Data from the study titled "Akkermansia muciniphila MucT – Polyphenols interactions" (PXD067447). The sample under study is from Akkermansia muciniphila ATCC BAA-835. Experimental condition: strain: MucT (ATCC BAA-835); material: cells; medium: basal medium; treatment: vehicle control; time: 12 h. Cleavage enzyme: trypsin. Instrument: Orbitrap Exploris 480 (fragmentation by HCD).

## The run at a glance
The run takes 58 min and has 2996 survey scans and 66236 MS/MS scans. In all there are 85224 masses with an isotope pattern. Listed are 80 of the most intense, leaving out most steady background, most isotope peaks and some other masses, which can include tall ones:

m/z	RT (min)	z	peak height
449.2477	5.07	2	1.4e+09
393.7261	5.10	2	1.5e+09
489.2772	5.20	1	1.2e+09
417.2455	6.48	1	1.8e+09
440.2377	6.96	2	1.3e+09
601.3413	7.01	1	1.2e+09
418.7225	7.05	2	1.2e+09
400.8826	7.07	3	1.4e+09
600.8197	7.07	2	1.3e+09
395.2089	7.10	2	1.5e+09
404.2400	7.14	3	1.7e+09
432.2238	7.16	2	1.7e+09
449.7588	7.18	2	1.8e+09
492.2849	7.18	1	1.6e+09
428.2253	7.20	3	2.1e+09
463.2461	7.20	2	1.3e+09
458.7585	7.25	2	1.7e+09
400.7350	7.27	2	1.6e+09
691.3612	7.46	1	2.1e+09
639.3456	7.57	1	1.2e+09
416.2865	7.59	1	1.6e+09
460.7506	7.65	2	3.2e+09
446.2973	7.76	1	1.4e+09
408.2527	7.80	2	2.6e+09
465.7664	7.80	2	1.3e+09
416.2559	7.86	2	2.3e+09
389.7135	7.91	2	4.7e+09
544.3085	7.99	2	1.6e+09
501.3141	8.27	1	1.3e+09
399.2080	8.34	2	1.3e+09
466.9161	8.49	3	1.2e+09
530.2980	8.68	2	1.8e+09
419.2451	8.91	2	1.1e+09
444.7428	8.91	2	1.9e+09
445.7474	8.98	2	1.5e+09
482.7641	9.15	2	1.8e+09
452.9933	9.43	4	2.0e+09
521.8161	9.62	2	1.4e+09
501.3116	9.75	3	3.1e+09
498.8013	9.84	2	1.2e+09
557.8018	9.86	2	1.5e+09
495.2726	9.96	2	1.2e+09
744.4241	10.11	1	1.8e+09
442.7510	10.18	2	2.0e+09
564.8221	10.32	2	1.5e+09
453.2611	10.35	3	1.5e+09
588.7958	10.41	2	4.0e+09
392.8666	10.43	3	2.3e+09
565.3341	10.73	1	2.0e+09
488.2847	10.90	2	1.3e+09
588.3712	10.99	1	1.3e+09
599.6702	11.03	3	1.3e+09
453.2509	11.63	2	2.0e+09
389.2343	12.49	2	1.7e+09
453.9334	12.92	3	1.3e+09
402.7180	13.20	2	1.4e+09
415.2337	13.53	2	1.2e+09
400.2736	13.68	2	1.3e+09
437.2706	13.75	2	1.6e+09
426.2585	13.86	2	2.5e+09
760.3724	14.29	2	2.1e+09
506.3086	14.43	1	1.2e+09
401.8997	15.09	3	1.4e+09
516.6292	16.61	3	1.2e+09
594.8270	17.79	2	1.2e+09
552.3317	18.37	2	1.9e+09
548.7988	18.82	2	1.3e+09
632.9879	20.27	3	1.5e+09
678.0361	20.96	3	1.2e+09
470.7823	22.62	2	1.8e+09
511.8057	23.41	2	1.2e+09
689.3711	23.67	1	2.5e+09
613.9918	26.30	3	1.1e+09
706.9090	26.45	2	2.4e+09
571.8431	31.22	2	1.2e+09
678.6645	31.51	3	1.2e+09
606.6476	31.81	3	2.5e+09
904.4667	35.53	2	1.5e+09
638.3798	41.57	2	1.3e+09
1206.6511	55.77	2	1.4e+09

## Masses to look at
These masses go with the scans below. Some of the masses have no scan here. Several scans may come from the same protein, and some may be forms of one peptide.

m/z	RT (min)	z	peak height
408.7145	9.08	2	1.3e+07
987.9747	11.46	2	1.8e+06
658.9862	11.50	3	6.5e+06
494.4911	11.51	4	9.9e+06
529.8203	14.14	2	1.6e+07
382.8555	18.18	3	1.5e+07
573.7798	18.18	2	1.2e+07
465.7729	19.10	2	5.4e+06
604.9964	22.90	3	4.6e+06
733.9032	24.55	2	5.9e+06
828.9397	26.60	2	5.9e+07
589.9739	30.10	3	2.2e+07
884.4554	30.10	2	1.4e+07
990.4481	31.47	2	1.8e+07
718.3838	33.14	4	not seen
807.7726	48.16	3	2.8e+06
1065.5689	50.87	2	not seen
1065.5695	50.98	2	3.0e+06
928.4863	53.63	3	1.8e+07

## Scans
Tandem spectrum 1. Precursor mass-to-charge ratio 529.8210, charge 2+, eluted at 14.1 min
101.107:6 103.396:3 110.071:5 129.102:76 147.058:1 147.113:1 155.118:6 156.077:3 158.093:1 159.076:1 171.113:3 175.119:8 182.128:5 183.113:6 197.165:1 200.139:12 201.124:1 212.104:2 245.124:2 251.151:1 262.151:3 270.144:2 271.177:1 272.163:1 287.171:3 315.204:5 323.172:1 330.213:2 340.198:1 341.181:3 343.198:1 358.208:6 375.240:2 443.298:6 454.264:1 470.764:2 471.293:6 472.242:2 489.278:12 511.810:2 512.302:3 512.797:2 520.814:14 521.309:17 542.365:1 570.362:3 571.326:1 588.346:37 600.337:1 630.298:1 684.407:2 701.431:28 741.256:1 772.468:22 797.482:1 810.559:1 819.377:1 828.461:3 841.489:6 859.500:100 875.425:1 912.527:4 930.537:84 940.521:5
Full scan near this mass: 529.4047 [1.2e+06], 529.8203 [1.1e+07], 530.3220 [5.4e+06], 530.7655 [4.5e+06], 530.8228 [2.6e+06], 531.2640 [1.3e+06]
Top hit: KASAIVNLSR
Probability correct: 99%
Interpreted peaks: y1 = 175.119 | y2 = 262.151 | y4 = 489.278 | y5 = 588.346 | y6 = 701.431 | y7 = 772.468 | y8 = 859.500 | y9 = 930.537 | b2 = 200.139 | b3 = 287.171 | b4 = 358.208 | b5 = 471.293 | b6 = 570.362 | b7 = 684.407 | b8 = 797.482 | y1-NH3 = 158.093 | y2-NH3 = 245.124 | y5-NH3 = 571.326 | y8-H2O = 841.489 | y9-H2O = 912.527 | b2-H2O = 182.128 | b2-NH3 = 183.113 | b3-NH3 = 270.144 | b4-H2O = 340.198 | b4-NH3 = 341.181 | b5-NH3 = 454.264 | a1 = 101.107 | a4 = 330.213 | a5 = 443.298 | a6 = 542.365 | precursor-H2O(2+) = 520.814 | precursor-NH3(2+) = 521.309 | AS internal = 159.076 | LS internal = 201.124 | SAI internal = 272.163 | ASAI internal = 343.198

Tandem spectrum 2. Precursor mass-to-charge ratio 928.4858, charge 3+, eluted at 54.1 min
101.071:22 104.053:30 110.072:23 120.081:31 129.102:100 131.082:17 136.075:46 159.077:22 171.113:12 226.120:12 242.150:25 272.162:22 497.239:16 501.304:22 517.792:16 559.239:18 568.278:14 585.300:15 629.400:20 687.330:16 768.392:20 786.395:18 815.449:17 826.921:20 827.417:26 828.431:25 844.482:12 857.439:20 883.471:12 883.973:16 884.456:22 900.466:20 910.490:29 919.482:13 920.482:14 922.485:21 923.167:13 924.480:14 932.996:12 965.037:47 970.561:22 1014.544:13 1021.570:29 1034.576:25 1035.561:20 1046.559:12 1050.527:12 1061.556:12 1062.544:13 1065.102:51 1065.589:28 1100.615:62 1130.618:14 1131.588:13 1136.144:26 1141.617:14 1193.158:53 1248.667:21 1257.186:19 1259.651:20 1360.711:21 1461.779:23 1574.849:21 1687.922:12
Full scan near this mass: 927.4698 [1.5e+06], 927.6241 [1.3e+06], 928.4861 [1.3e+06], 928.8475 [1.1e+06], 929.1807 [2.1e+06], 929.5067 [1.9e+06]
Top hit: no reliable match
Several fragments fit a peptide of similar m/z: SALQNAASIAGLLLTTECVIADKPEKK (3+), giving b2 = 159.077 | b3 = 272.162 | y4 = 501.304 | b6 = 585.300 | y5 = 629.400 | y10 = 1130.618 | y12 = 1360.711 | y14 = 1574.849 | y15 = 1687.922

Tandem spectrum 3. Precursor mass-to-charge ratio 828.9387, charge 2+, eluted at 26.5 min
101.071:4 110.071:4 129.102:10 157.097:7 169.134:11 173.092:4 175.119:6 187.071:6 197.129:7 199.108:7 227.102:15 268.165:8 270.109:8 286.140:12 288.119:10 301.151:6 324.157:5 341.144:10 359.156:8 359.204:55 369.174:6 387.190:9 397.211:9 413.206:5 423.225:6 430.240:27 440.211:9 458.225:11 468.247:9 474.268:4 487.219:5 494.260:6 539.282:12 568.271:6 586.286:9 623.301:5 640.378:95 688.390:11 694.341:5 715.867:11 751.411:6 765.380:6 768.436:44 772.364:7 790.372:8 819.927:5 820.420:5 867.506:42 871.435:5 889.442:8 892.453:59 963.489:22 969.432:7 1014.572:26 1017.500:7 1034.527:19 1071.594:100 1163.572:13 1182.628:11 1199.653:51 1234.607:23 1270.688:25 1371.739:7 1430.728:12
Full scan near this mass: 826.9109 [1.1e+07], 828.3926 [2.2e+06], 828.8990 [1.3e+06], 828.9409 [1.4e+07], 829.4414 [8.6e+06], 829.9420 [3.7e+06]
Top hit: VGETAQGFVQPLAPSR
Probability correct: 99%
Interpreted peaks: y1 = 175.119 | y3 = 359.204 | y4 = 430.240 | y6 = 640.378 | y7 = 768.436 | y8 = 867.506 | y9 = 1014.572 | y10 = 1071.594 | y11 = 1199.653 | y12 = 1270.688 | y13 = 1371.739 | b2 = 157.097 | b3 = 286.140 | b4 = 387.190 | b5 = 458.225 | b6 = 586.286 | b8 = 790.372 | b9 = 889.442 | b10 = 1017.500 | y7-NH3 = 751.411 | y11-NH3 = 1182.628 | b4-H2O = 369.174 | b5-H2O = 440.211 | b6-H2O = 568.271 | b8-H2O = 772.364 | b9-H2O = 871.435 | a2 = 129.102 | precursor-H2O(2+) = 819.927 | precursor-NH3(2+) = 820.420 | TA internal = 173.092 | GE internal = 187.071 | GET-H2O internal = 270.109 | GET internal = 288.119 | TAQ internal = 301.151 | GETA internal = 359.156 | immonium Q = 101.071

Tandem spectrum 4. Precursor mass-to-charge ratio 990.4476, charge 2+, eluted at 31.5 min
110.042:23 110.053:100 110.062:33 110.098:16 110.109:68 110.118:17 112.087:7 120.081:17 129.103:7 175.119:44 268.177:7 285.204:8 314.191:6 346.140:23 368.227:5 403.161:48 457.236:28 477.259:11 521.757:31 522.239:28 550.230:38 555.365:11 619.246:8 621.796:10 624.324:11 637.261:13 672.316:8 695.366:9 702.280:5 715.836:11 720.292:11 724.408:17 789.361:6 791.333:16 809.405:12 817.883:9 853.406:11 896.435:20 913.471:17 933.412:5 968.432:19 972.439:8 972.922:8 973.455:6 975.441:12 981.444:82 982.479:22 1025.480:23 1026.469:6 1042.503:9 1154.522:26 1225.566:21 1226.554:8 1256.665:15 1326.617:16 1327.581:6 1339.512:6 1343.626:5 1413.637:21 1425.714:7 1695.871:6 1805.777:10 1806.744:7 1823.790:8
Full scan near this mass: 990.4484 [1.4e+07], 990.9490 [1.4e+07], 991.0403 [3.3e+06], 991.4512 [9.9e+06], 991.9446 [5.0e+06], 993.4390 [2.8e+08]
Top hit: [Gln->pyro-Glu]-QYAGFSTAEESNAFYRR
Probability correct: 99%
Interpreted peaks: y1 = 175.119 | y7 = 913.471 | y8 = 1042.503 | y8(2+) = 521.757 | y10(2+) = 621.796 | y11 = 1343.626 | y11(2+) = 672.316 | y12(2+) = 715.836 | y14(2+) = 817.883 | y15(2+) = 853.406 | b3 = 346.140 | b4 = 403.161 | b5 = 550.230 | b6 = 637.261 | b16 = 1805.777 | y2-NH3 = 314.191 | y3-NH3 = 477.259 | y4-NH3 = 624.324 | y5-NH3 = 695.366 | y6-NH3 = 809.405 | y7-NH3 = 896.435 | y8-NH3 = 1025.480 | y9-NH3 = 1154.522 | y10-NH3 = 1225.566 | y11-NH3 = 1326.617 | y12-NH3 = 1413.637 | b6-H2O = 619.246 | b7-H2O = 720.292 | b8-H2O = 791.333 | precursor-H2O(2+) = 981.444 | immonium R-NH3 = 112.087 | immonium F = 120.081
Probable co-eluting peptide: KRPLNDLQEMAEGLPIR (2+), giving b2 = 285.204 | y5 = 555.365 | b6 = 724.408 | y11 = 1256.665 | b12 = 1425.714 | y15 = 1695.871

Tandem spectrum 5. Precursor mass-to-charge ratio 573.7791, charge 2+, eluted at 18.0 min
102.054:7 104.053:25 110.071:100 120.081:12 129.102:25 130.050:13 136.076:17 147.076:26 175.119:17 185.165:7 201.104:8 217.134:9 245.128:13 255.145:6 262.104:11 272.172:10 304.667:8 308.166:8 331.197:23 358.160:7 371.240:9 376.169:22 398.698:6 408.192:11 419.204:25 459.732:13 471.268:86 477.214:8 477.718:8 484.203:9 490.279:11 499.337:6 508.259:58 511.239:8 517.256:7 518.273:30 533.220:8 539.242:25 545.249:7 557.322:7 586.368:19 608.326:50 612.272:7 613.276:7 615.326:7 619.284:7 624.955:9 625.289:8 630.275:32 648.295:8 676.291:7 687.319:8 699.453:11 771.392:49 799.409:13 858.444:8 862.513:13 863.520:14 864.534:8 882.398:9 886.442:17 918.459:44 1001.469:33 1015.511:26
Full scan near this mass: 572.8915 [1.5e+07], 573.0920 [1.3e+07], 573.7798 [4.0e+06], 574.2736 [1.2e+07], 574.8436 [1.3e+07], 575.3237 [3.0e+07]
Top hit: MPFYHPAQR
Probability correct: 99%
Interpreted peaks: y1 = 175.119 | y4 = 471.268 | y5 = 608.326 | y5(2+) = 304.667 | y6 = 771.392 | y7 = 918.459 | y7(2+) = 459.732 | y8 = 1015.511 | y8(2+) = 508.259 | b3 = 376.169 | b5 = 676.291 | b3-H2O = 358.160 | b8-H2O(2+) = 477.718 | a2 = 201.104 | a5 = 648.295 | PF-CO internal = 217.134 | PF internal = 245.128 | PFY internal = 408.192 | PFYH internal = 545.249 | immonium M = 104.053 | immonium H = 110.071 | immonium F = 120.081 | immonium Y = 136.076
Probable co-eluting peptide: DFRVPPSSDQ (2+), giving y1 = 147.076 | y2 = 262.104 | b3 = 419.204 | b4 = 518.273 | y5 = 533.220 | b5 = 615.326 | y6 = 630.275 | b7 = 799.409 | b8 = 886.442 | b9 = 1001.469

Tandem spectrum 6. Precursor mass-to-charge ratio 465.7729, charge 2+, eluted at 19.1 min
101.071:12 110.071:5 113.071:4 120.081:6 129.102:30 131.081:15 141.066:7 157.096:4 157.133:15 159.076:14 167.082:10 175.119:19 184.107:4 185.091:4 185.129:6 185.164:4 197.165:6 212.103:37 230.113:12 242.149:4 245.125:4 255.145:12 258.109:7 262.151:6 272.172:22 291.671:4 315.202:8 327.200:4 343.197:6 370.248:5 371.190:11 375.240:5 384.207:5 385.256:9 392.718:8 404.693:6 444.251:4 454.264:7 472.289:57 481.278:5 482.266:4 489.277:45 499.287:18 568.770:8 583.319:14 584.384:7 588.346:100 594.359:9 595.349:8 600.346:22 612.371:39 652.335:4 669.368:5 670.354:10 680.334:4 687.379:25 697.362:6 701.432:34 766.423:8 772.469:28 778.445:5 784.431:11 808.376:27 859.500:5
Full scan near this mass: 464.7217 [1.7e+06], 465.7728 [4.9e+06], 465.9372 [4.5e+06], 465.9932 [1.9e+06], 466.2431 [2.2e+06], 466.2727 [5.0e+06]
Against scan 1, this peptide measures about 128.10 Da lighter. Recurring here: scan 1's y1, y2, y4, y5, y6, y7 and y8. Shifted by that mass: that scan's b3 to 159.076 (b2 here), b4 to 230.113 (b3 here), b5 to 343.197 (b4 here).
Top hit: ASAIVNLSR
Probability correct: 99%
Interpreted peaks: y1 = 175.119 | y2 = 262.151 | y4 = 489.277 | y5 = 588.346 | y6 = 701.432 | y7 = 772.469 | y8 = 859.500 | b2 = 159.076 | b3 = 230.113 | b4 = 343.197 | y2-NH3 = 245.125 | b2-H2O = 141.066 | b3-H2O = 212.103 | a2 = 131.081 | a4 = 315.202 | IVN internal = 327.200
Probable co-eluting peptide: KLQELPSQSLPR (3+), giving y2 = 272.172 | b3 = 370.248 | y3 = 385.256 | y4 = 472.289 | b4 = 499.287 | y5 = 600.346 | b5 = 612.371 | y6 = 687.379 | y7 = 784.431

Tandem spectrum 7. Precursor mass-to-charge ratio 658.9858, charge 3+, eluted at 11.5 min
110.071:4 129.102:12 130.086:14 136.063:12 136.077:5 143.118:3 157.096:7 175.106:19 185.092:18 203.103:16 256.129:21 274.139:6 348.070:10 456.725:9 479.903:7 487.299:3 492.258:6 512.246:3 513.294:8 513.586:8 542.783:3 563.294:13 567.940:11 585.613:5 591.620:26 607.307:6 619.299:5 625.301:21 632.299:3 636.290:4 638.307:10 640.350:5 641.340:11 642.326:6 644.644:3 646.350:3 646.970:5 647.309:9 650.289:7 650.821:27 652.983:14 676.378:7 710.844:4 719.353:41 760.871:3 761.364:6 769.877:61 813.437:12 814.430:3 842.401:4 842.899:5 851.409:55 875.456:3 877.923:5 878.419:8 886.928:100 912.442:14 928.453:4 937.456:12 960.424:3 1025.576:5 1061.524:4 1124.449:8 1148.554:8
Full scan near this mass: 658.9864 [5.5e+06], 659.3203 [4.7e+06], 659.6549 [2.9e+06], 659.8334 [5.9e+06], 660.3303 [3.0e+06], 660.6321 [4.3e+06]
Top hit: TTAYTHSERDHLAYGPR
Probability correct: 99%
Interpreted peaks: y4 = 492.258 | y5 = 563.294 | y6 = 676.378 | y7 = 813.437 | y9(2+) = 542.783 | y10(2+) = 607.307 | y11(2+) = 650.821 | y12(2+) = 719.353 | y13(2+) = 769.877 | y14(2+) = 851.409 | y14(3+) = 567.940 | y15(2+) = 886.928 | y15(3+) = 591.620 | y16(2+) = 937.456 | y16(3+) = 625.301 | b2 = 203.103 | b3 = 274.139 | b11(2+) = 650.289 | y12-NH3(2+) = 710.844 | y13-H2O(2+) = 760.871 | y13-NH3(2+) = 761.364 | y14-H2O(2+) = 842.401 | y14-NH3(2+) = 842.899 | y15-H2O(2+) = 877.923 | y15-NH3(2+) = 878.419 | b2-H2O = 185.092 | b3-H2O = 256.129 | a2 = 175.106 | precursor-H2O(3+) = 652.983 | immonium H = 110.071 | immonium Y = 136.077
Probable co-eluting peptide: AVSGETQTELQR (2+), giving y5 = 646.350 | y7 = 875.456 | y9 = 1061.524 | y10 = 1148.554

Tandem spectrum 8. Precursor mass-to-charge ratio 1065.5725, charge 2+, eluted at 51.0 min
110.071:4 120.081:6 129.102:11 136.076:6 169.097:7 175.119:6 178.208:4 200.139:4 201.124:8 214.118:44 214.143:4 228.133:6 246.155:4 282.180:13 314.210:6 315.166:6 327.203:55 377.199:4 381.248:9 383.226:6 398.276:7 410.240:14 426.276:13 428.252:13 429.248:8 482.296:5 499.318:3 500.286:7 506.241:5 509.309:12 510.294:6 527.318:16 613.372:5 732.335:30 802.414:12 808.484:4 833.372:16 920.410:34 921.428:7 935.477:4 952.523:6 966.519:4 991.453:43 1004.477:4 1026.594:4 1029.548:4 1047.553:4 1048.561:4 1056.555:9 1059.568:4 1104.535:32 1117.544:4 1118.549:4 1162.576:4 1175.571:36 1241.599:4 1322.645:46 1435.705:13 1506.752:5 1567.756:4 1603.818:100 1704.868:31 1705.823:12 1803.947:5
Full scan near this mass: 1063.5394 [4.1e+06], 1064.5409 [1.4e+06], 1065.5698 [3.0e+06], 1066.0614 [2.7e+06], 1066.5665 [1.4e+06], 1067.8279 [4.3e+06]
Top hit: VNLVTPALFALASTPEEMAR
Probability correct: 99%
Interpreted peaks: y1 = 175.119 | y2 = 246.155 | y3 = 377.199 | y4 = 506.241 | y6 = 732.335 | y7 = 833.372 | y8 = 920.410 | y9 = 991.453 | y10 = 1104.535 | y11 = 1175.571 | y12 = 1322.645 | y13 = 1435.705 | y14 = 1506.752 | y15 = 1603.818 | y15(2+) = 802.414 | y16 = 1704.868 | y17 = 1803.947 | b2 = 214.118 | b3 = 327.203 | b4 = 426.276 | b5 = 527.318 | b8 = 808.484 | b10 = 1026.594 | b5-H2O = 509.309 | b5-NH3 = 510.294 | a4 = 398.276 | precursor-H2O(2+) = 1056.555 | PA internal = 169.097 | NL-CO internal = 200.139 | VT internal = 201.124 | NL internal = 228.133 | PAL internal = 282.180 | LVT internal = 314.210 | TPAL internal = 383.226 | NLVT internal = 428.252 | PALF internal = 429.248 | PALFA internal = 500.286 | PALFAL internal = 613.372 | immonium F = 120.081

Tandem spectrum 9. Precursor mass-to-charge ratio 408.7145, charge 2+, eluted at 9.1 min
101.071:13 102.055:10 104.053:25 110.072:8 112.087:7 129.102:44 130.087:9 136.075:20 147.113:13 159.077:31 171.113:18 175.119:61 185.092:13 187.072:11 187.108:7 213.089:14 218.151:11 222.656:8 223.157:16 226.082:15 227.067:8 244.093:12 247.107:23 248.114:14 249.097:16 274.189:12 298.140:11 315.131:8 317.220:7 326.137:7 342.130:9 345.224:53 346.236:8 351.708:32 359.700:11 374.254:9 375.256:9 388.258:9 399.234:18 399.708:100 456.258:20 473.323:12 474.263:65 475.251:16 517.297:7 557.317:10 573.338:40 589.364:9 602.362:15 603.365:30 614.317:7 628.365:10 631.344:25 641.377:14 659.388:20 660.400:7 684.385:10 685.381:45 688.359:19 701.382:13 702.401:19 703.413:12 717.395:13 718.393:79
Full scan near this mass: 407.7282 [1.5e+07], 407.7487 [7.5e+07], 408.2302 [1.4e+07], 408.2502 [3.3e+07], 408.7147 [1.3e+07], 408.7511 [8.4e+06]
Top hit: QDVEAVR
Probability correct: 99%
Interpreted peaks: y1 = 175.119 | y2 = 274.189 | y3 = 345.224 | y4 = 474.263 | y5 = 573.338 | y6 = 688.359 | b2 = 244.093 | y4-H2O = 456.258 | b2-H2O = 226.082 | b2-NH3 = 227.067 | b3-NH3 = 326.137 | a1 = 101.071 | precursor-H2O(2+) = 399.708 | immonium E = 102.055 | immonium R-NH3 = 112.087

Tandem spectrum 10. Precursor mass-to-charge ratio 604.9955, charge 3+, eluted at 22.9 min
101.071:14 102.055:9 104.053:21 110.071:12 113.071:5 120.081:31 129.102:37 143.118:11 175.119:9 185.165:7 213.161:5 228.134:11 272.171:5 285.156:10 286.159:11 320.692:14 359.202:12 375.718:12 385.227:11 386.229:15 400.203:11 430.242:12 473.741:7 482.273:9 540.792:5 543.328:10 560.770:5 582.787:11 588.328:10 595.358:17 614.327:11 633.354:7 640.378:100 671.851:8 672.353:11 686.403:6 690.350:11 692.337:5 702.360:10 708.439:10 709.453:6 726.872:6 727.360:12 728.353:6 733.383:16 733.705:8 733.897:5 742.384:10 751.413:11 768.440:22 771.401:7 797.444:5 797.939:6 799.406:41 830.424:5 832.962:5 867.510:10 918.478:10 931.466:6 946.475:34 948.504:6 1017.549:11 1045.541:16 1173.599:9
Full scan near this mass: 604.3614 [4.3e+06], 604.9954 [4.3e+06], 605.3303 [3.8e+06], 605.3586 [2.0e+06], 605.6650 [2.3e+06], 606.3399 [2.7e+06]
Relative to scan 3, this peptide measures about 156.10 Da heavier. Recurring here: that scan's y1, y3, y4, y6, y7 and y8. Moved by the same mass: that scan's b5 to 614.327 (b6 here), b6 to 742.384 (b7 here), b8 to 946.475 (b9 here), b9 to 1045.541 (b10 here), b10 to 1173.599 (b11 here).
Top hit: RVGETAQGFVQPLAPSR
Probability correct: 99%
Interpreted peaks: y1 = 175.119 | y3 = 359.202 | y4 = 430.242 | y5 = 543.328 | y6 = 640.378 | y6(2+) = 320.692 | y7 = 768.440 | y8 = 867.510 | b6 = 614.327 | b7 = 742.384 | b8 = 799.406 | b8(2+) = 400.203 | b9 = 946.475 | b9(2+) = 473.741 | b10 = 1045.541 | b11 = 1173.599 | y7-NH3 = 751.413 | y7-H2O(2+) = 375.718 | b2-NH3(2+) = 120.081 | a9 = 918.478 | a10 = 1017.549 | VQ internal = 228.134 | immonium Q = 101.071 | immonium E = 102.055

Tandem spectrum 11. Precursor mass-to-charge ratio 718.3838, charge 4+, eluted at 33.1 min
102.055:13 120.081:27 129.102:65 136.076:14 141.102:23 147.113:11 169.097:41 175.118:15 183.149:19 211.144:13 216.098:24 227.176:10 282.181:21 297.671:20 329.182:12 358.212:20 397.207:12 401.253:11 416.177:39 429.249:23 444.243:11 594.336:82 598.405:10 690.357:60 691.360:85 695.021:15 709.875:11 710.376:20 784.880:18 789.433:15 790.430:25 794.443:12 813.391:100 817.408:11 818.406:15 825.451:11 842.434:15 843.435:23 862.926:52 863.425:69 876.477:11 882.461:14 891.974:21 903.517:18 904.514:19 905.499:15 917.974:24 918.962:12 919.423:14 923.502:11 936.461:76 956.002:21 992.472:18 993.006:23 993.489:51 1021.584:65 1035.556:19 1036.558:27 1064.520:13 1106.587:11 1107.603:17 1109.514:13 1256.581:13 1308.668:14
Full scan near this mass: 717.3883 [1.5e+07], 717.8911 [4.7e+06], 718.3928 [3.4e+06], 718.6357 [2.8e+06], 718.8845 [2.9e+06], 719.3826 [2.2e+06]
Top hit: ILVEKYEGKVPC[Propionamide]DFAALESLPGVGHK
Probability correct: 35%
Lower-ranked matches: another sequence or form (65%)
Interpreted peaks: y1 = 147.113 | y6 = 594.336 | y6(2+) = 297.671 | y8 = 794.443 | y9 = 923.502 | y10 = 1036.558 | y11 = 1107.603 | b2 = 227.176 | b15(2+) = 882.461 | b16(2+) = 917.974 | y1-H2O = 129.102 | y9-H2O = 905.499 | b7-H2O(2+) = 429.249 | immonium E = 102.055 | immonium F = 120.081 | immonium Y = 136.076

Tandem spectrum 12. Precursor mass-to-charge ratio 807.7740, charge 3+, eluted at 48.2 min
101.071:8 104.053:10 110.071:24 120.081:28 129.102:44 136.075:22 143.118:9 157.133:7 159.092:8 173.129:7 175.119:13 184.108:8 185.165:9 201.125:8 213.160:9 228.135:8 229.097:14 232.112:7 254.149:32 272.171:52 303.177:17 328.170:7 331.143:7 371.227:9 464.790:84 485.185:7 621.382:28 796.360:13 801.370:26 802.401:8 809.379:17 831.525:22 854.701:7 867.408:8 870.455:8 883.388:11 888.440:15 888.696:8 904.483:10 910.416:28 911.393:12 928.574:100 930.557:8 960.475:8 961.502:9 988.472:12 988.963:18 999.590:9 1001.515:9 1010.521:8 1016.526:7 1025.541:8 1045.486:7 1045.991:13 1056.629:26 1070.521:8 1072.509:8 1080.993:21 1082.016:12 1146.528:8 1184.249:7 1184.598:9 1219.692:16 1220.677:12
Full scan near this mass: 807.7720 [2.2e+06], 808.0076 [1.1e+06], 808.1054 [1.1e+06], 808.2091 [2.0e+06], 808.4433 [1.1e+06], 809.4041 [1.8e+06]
Top hit: ASIVQEELMSLYGAPPIPLVHR at M+1
Probability correct: 99%
Interpreted peaks: y1 = 175.119 | y5 = 621.382 | y7 = 831.525 | y8 = 928.574 | y8(2+) = 464.790 | y9 = 999.590 | y10 = 1056.629 | y11 = 1219.692 | y17(2+) = 961.502 | y18(2+) = 1025.541 | b4 = 371.227 | b8 = 870.455 | b9 = 1001.515 | y18-H2O(2+) = 1016.526 | b3-H2O = 254.149 | b10-H2O = 1070.521 | b11-NH3 = 1184.598 | SI-CO internal = 173.129 | IV-CO internal = 185.165 | SI internal = 201.125 | IV internal = 213.160 | VQ internal = 228.135 | immonium Q = 101.071 | immonium M = 104.053 | immonium H = 110.071 | immonium Y = 136.075

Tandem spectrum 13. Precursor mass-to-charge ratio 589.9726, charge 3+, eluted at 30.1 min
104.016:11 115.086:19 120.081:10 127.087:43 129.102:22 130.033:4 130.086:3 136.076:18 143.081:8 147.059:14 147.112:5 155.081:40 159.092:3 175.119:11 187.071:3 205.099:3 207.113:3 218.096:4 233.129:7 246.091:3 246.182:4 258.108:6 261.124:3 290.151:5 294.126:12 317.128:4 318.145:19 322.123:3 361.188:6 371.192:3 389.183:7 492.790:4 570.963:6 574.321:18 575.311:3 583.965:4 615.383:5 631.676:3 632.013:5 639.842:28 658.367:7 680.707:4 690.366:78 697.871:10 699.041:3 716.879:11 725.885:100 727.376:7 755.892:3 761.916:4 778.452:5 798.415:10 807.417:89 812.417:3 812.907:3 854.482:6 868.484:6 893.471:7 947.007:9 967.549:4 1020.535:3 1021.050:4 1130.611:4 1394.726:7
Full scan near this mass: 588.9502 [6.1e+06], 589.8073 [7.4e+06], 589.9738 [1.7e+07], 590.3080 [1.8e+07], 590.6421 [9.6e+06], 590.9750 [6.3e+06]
Top hit: GPYATMYVARPWTVR
Probability correct: 99%
Interpreted peaks: y1 = 175.119 | y5 = 658.367 | y8(2+) = 492.790 | y9(2+) = 574.321 | y10(2+) = 639.842 | y11(2+) = 690.366 | y12(2+) = 725.885 | y13(2+) = 807.417 | y14(3+) = 570.963 | b2 = 155.081 | b3 = 318.145 | b4 = 389.183 | y7-NH3 = 868.484 | y8-NH3 = 967.549 | y9-NH3 = 1130.611 | y12-H2O(2+) = 716.879 | y13-H2O(2+) = 798.415 | a2 = 127.087 | a3 = 290.151 | a4 = 361.188 | precursor-H2O(3+) = 583.965 | PY-CO internal = 233.129 | PY internal = 261.124 | immonium Y = 136.076 | immonium W = 159.092

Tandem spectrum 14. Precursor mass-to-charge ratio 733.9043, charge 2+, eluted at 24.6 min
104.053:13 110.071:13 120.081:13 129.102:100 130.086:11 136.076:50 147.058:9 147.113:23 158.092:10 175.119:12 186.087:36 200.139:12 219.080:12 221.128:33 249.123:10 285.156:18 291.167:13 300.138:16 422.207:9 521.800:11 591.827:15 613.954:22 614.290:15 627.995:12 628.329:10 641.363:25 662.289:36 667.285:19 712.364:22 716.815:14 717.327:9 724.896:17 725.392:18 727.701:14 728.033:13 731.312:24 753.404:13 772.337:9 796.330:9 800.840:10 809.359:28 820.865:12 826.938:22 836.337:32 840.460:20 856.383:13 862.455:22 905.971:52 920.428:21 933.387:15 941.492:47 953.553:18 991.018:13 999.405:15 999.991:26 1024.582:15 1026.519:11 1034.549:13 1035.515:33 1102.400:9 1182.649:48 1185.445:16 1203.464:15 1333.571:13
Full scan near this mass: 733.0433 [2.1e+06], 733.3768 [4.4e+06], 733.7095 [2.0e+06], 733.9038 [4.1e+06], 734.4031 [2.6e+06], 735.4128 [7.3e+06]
Top hit: NAVGTALKYTSSVR
Probability correct: 99%
Interpreted peaks: y1 = 175.119 | y6 = 712.364 | y7 = 840.460 | y9 = 1024.582 | y11 = 1182.649 | y11(2+) = 591.827 | y12(2+) = 641.363 | b2 = 186.087 | b3 = 285.156 | a2 = 158.092 | precursor-H2O(2+) = 724.896 | precursor-NH3(2+) = 725.392 | immonium Y = 136.076

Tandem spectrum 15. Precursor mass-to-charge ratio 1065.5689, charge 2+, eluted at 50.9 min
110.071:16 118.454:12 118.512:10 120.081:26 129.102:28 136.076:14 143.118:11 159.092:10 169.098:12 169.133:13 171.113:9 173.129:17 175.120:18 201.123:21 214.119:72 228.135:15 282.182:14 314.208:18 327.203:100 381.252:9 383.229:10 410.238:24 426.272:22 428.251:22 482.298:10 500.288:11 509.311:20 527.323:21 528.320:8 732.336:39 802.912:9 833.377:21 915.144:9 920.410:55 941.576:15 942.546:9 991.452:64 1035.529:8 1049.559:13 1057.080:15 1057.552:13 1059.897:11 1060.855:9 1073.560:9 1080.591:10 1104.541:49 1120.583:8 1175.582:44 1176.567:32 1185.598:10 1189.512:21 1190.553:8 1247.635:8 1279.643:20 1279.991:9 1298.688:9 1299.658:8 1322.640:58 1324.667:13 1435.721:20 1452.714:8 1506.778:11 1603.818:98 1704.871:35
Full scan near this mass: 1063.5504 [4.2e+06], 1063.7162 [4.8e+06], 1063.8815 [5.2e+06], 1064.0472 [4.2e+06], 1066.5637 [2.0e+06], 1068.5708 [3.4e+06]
Same precursor as scan 8 and at about the same time. The peaks in common include that scan's y9, y10, y11, y12, y13, y14, y15 and y16.
Top hit: VNLVTPALFALASTPEEMAR
Probability correct: 99%
Interpreted peaks: y1 = 175.120 | y6 = 732.336 | y7 = 833.377 | y8 = 920.410 | y9 = 991.452 | y10 = 1104.541 | y11 = 1175.582 | y12 = 1322.640 | y13 = 1435.721 | y14 = 1506.778 | y15 = 1603.818 | y16 = 1704.871 | b2 = 214.119 | b3 = 327.203 | b4 = 426.272 | b5 = 527.323 | b5-H2O = 509.311 | PA internal = 169.098 | VT-CO internal = 173.129 | VT internal = 201.123 | NL internal = 228.135 | PAL internal = 282.182 | LVT internal = 314.208 | TPAL internal = 383.229 | NLVT internal = 428.251 | PALFA internal = 500.288 | immonium F = 120.081

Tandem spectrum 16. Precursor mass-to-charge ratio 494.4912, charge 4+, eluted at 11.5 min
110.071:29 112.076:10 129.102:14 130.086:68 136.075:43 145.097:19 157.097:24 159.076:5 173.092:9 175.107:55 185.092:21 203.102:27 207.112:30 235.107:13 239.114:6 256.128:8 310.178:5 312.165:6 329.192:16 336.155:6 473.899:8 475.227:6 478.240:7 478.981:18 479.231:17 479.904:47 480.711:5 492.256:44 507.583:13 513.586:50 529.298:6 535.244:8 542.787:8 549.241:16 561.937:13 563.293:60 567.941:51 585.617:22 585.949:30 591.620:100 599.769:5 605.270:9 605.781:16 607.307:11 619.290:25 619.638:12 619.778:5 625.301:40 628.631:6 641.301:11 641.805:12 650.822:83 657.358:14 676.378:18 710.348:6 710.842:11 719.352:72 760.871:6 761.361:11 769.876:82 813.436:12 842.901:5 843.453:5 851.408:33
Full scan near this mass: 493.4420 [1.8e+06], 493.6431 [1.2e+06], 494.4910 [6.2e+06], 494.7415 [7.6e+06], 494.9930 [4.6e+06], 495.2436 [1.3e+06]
Same neutral mass as scan 7, in a different charge state and at about the same time. Recurring here: that scan's y10(2+), y11(2+), y12(2+), y13(2+), y14(2+), y14(3+), y15(3+) and y16(3+).
Top hit: TTAYTHSERDHLAYGPR
Probability correct: 99%
Interpreted peaks: y3 = 329.192 | y4 = 492.256 | y5 = 563.293 | y6 = 676.378 | y7 = 813.436 | y9(2+) = 542.787 | y10(2+) = 607.307 | y11(2+) = 650.822 | y12(2+) = 719.352 | y12(3+) = 479.904 | y13(2+) = 769.876 | y13(3+) = 513.586 | y14(2+) = 851.408 | y14(3+) = 567.941 | y15(3+) = 591.620 | y16(3+) = 625.301 | b2 = 203.102 | y3-NH3 = 312.165 | y4-NH3 = 475.227 | y12-H2O(2+) = 710.348 | y12-NH3(2+) = 710.842 | y13-H2O(2+) = 760.871 | y13-NH3(2+) = 761.361 | y14-NH3(2+) = 842.901 | b2-H2O = 185.092 | b3-H2O = 256.128 | a2 = 175.107 | TA-CO internal = 145.097 | TA internal = 173.092 | AY-CO internal = 207.112 | AY internal = 235.107 | TH internal = 239.114 | TAY internal = 336.155 | immonium H = 110.071 | immonium Y = 136.075

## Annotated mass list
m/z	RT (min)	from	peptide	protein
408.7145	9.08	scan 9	QDVEAVR	nth
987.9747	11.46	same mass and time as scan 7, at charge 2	TTAYTHSERDHLAYGPR	3D domain protein (B2UP18)
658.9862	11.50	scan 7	TTAYTHSERDHLAYGPR	3D domain protein (B2UP18)
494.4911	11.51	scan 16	TTAYTHSERDHLAYGPR	3D domain protein (B2UP18)
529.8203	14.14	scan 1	KASAIVNLSR	nth
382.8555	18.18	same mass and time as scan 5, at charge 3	MPFYHPAQR	3D domain protein (B2UP18)
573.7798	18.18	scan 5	MPFYHPAQR	3D domain protein (B2UP18)
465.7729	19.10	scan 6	ASAIVNLSR	nth
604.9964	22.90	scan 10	RVGETAQGFVQPLAPSR	3D domain protein (B2UP18)
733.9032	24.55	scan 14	NAVGTALKYTSSVR	3D domain protein (B2UP18)
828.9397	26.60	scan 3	VGETAQGFVQPLAPSR	3D domain protein (B2UP18)
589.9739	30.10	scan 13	GPYATMYVARPWTVR	methylmalonyl-CoA mutase (B2UNS8)
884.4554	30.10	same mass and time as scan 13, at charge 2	GPYATMYVARPWTVR	methylmalonyl-CoA mutase (B2UNS8)
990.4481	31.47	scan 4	[Gln->pyro-Glu]-QYAGFSTAEESNAFYRR	methylmalonyl-CoA mutase (B2UNS8)
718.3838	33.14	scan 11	ILVEKYEGKVPC[Propionamide]DFAALESLPGVGHK (only a guess)	nth, if the peptide is right
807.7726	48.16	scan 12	ASIVQEELMSLYGAPPIPLVHR at M+1	nth
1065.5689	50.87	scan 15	VNLVTPALFALASTPEEMAR	nth
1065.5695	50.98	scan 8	VNLVTPALFALASTPEEMAR	nth
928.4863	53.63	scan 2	unassigned	-

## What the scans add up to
- Scans 1, 6, 8, 9, 12 and 15: 5 peptides of Endonuclease III (nth, B2UP17). These scans cover residues 7-28, 48-74 and 86-95 of its 212 residues. Scan 11 may belong here too.
- Scans 3, 5, 7, 10, 14 and 16: 5 peptides of 3D domain protein (Amuc_0550, B2UP18). These scans cover residues 42-58, 76-84 and 90-120 of its 223 residues.
- Scans 4 and 13: 2 peptides of methylmalonyl-CoA mutase (Amuc_1983, B2UNS8). These scans cover residues 64-95 of its 714 residues.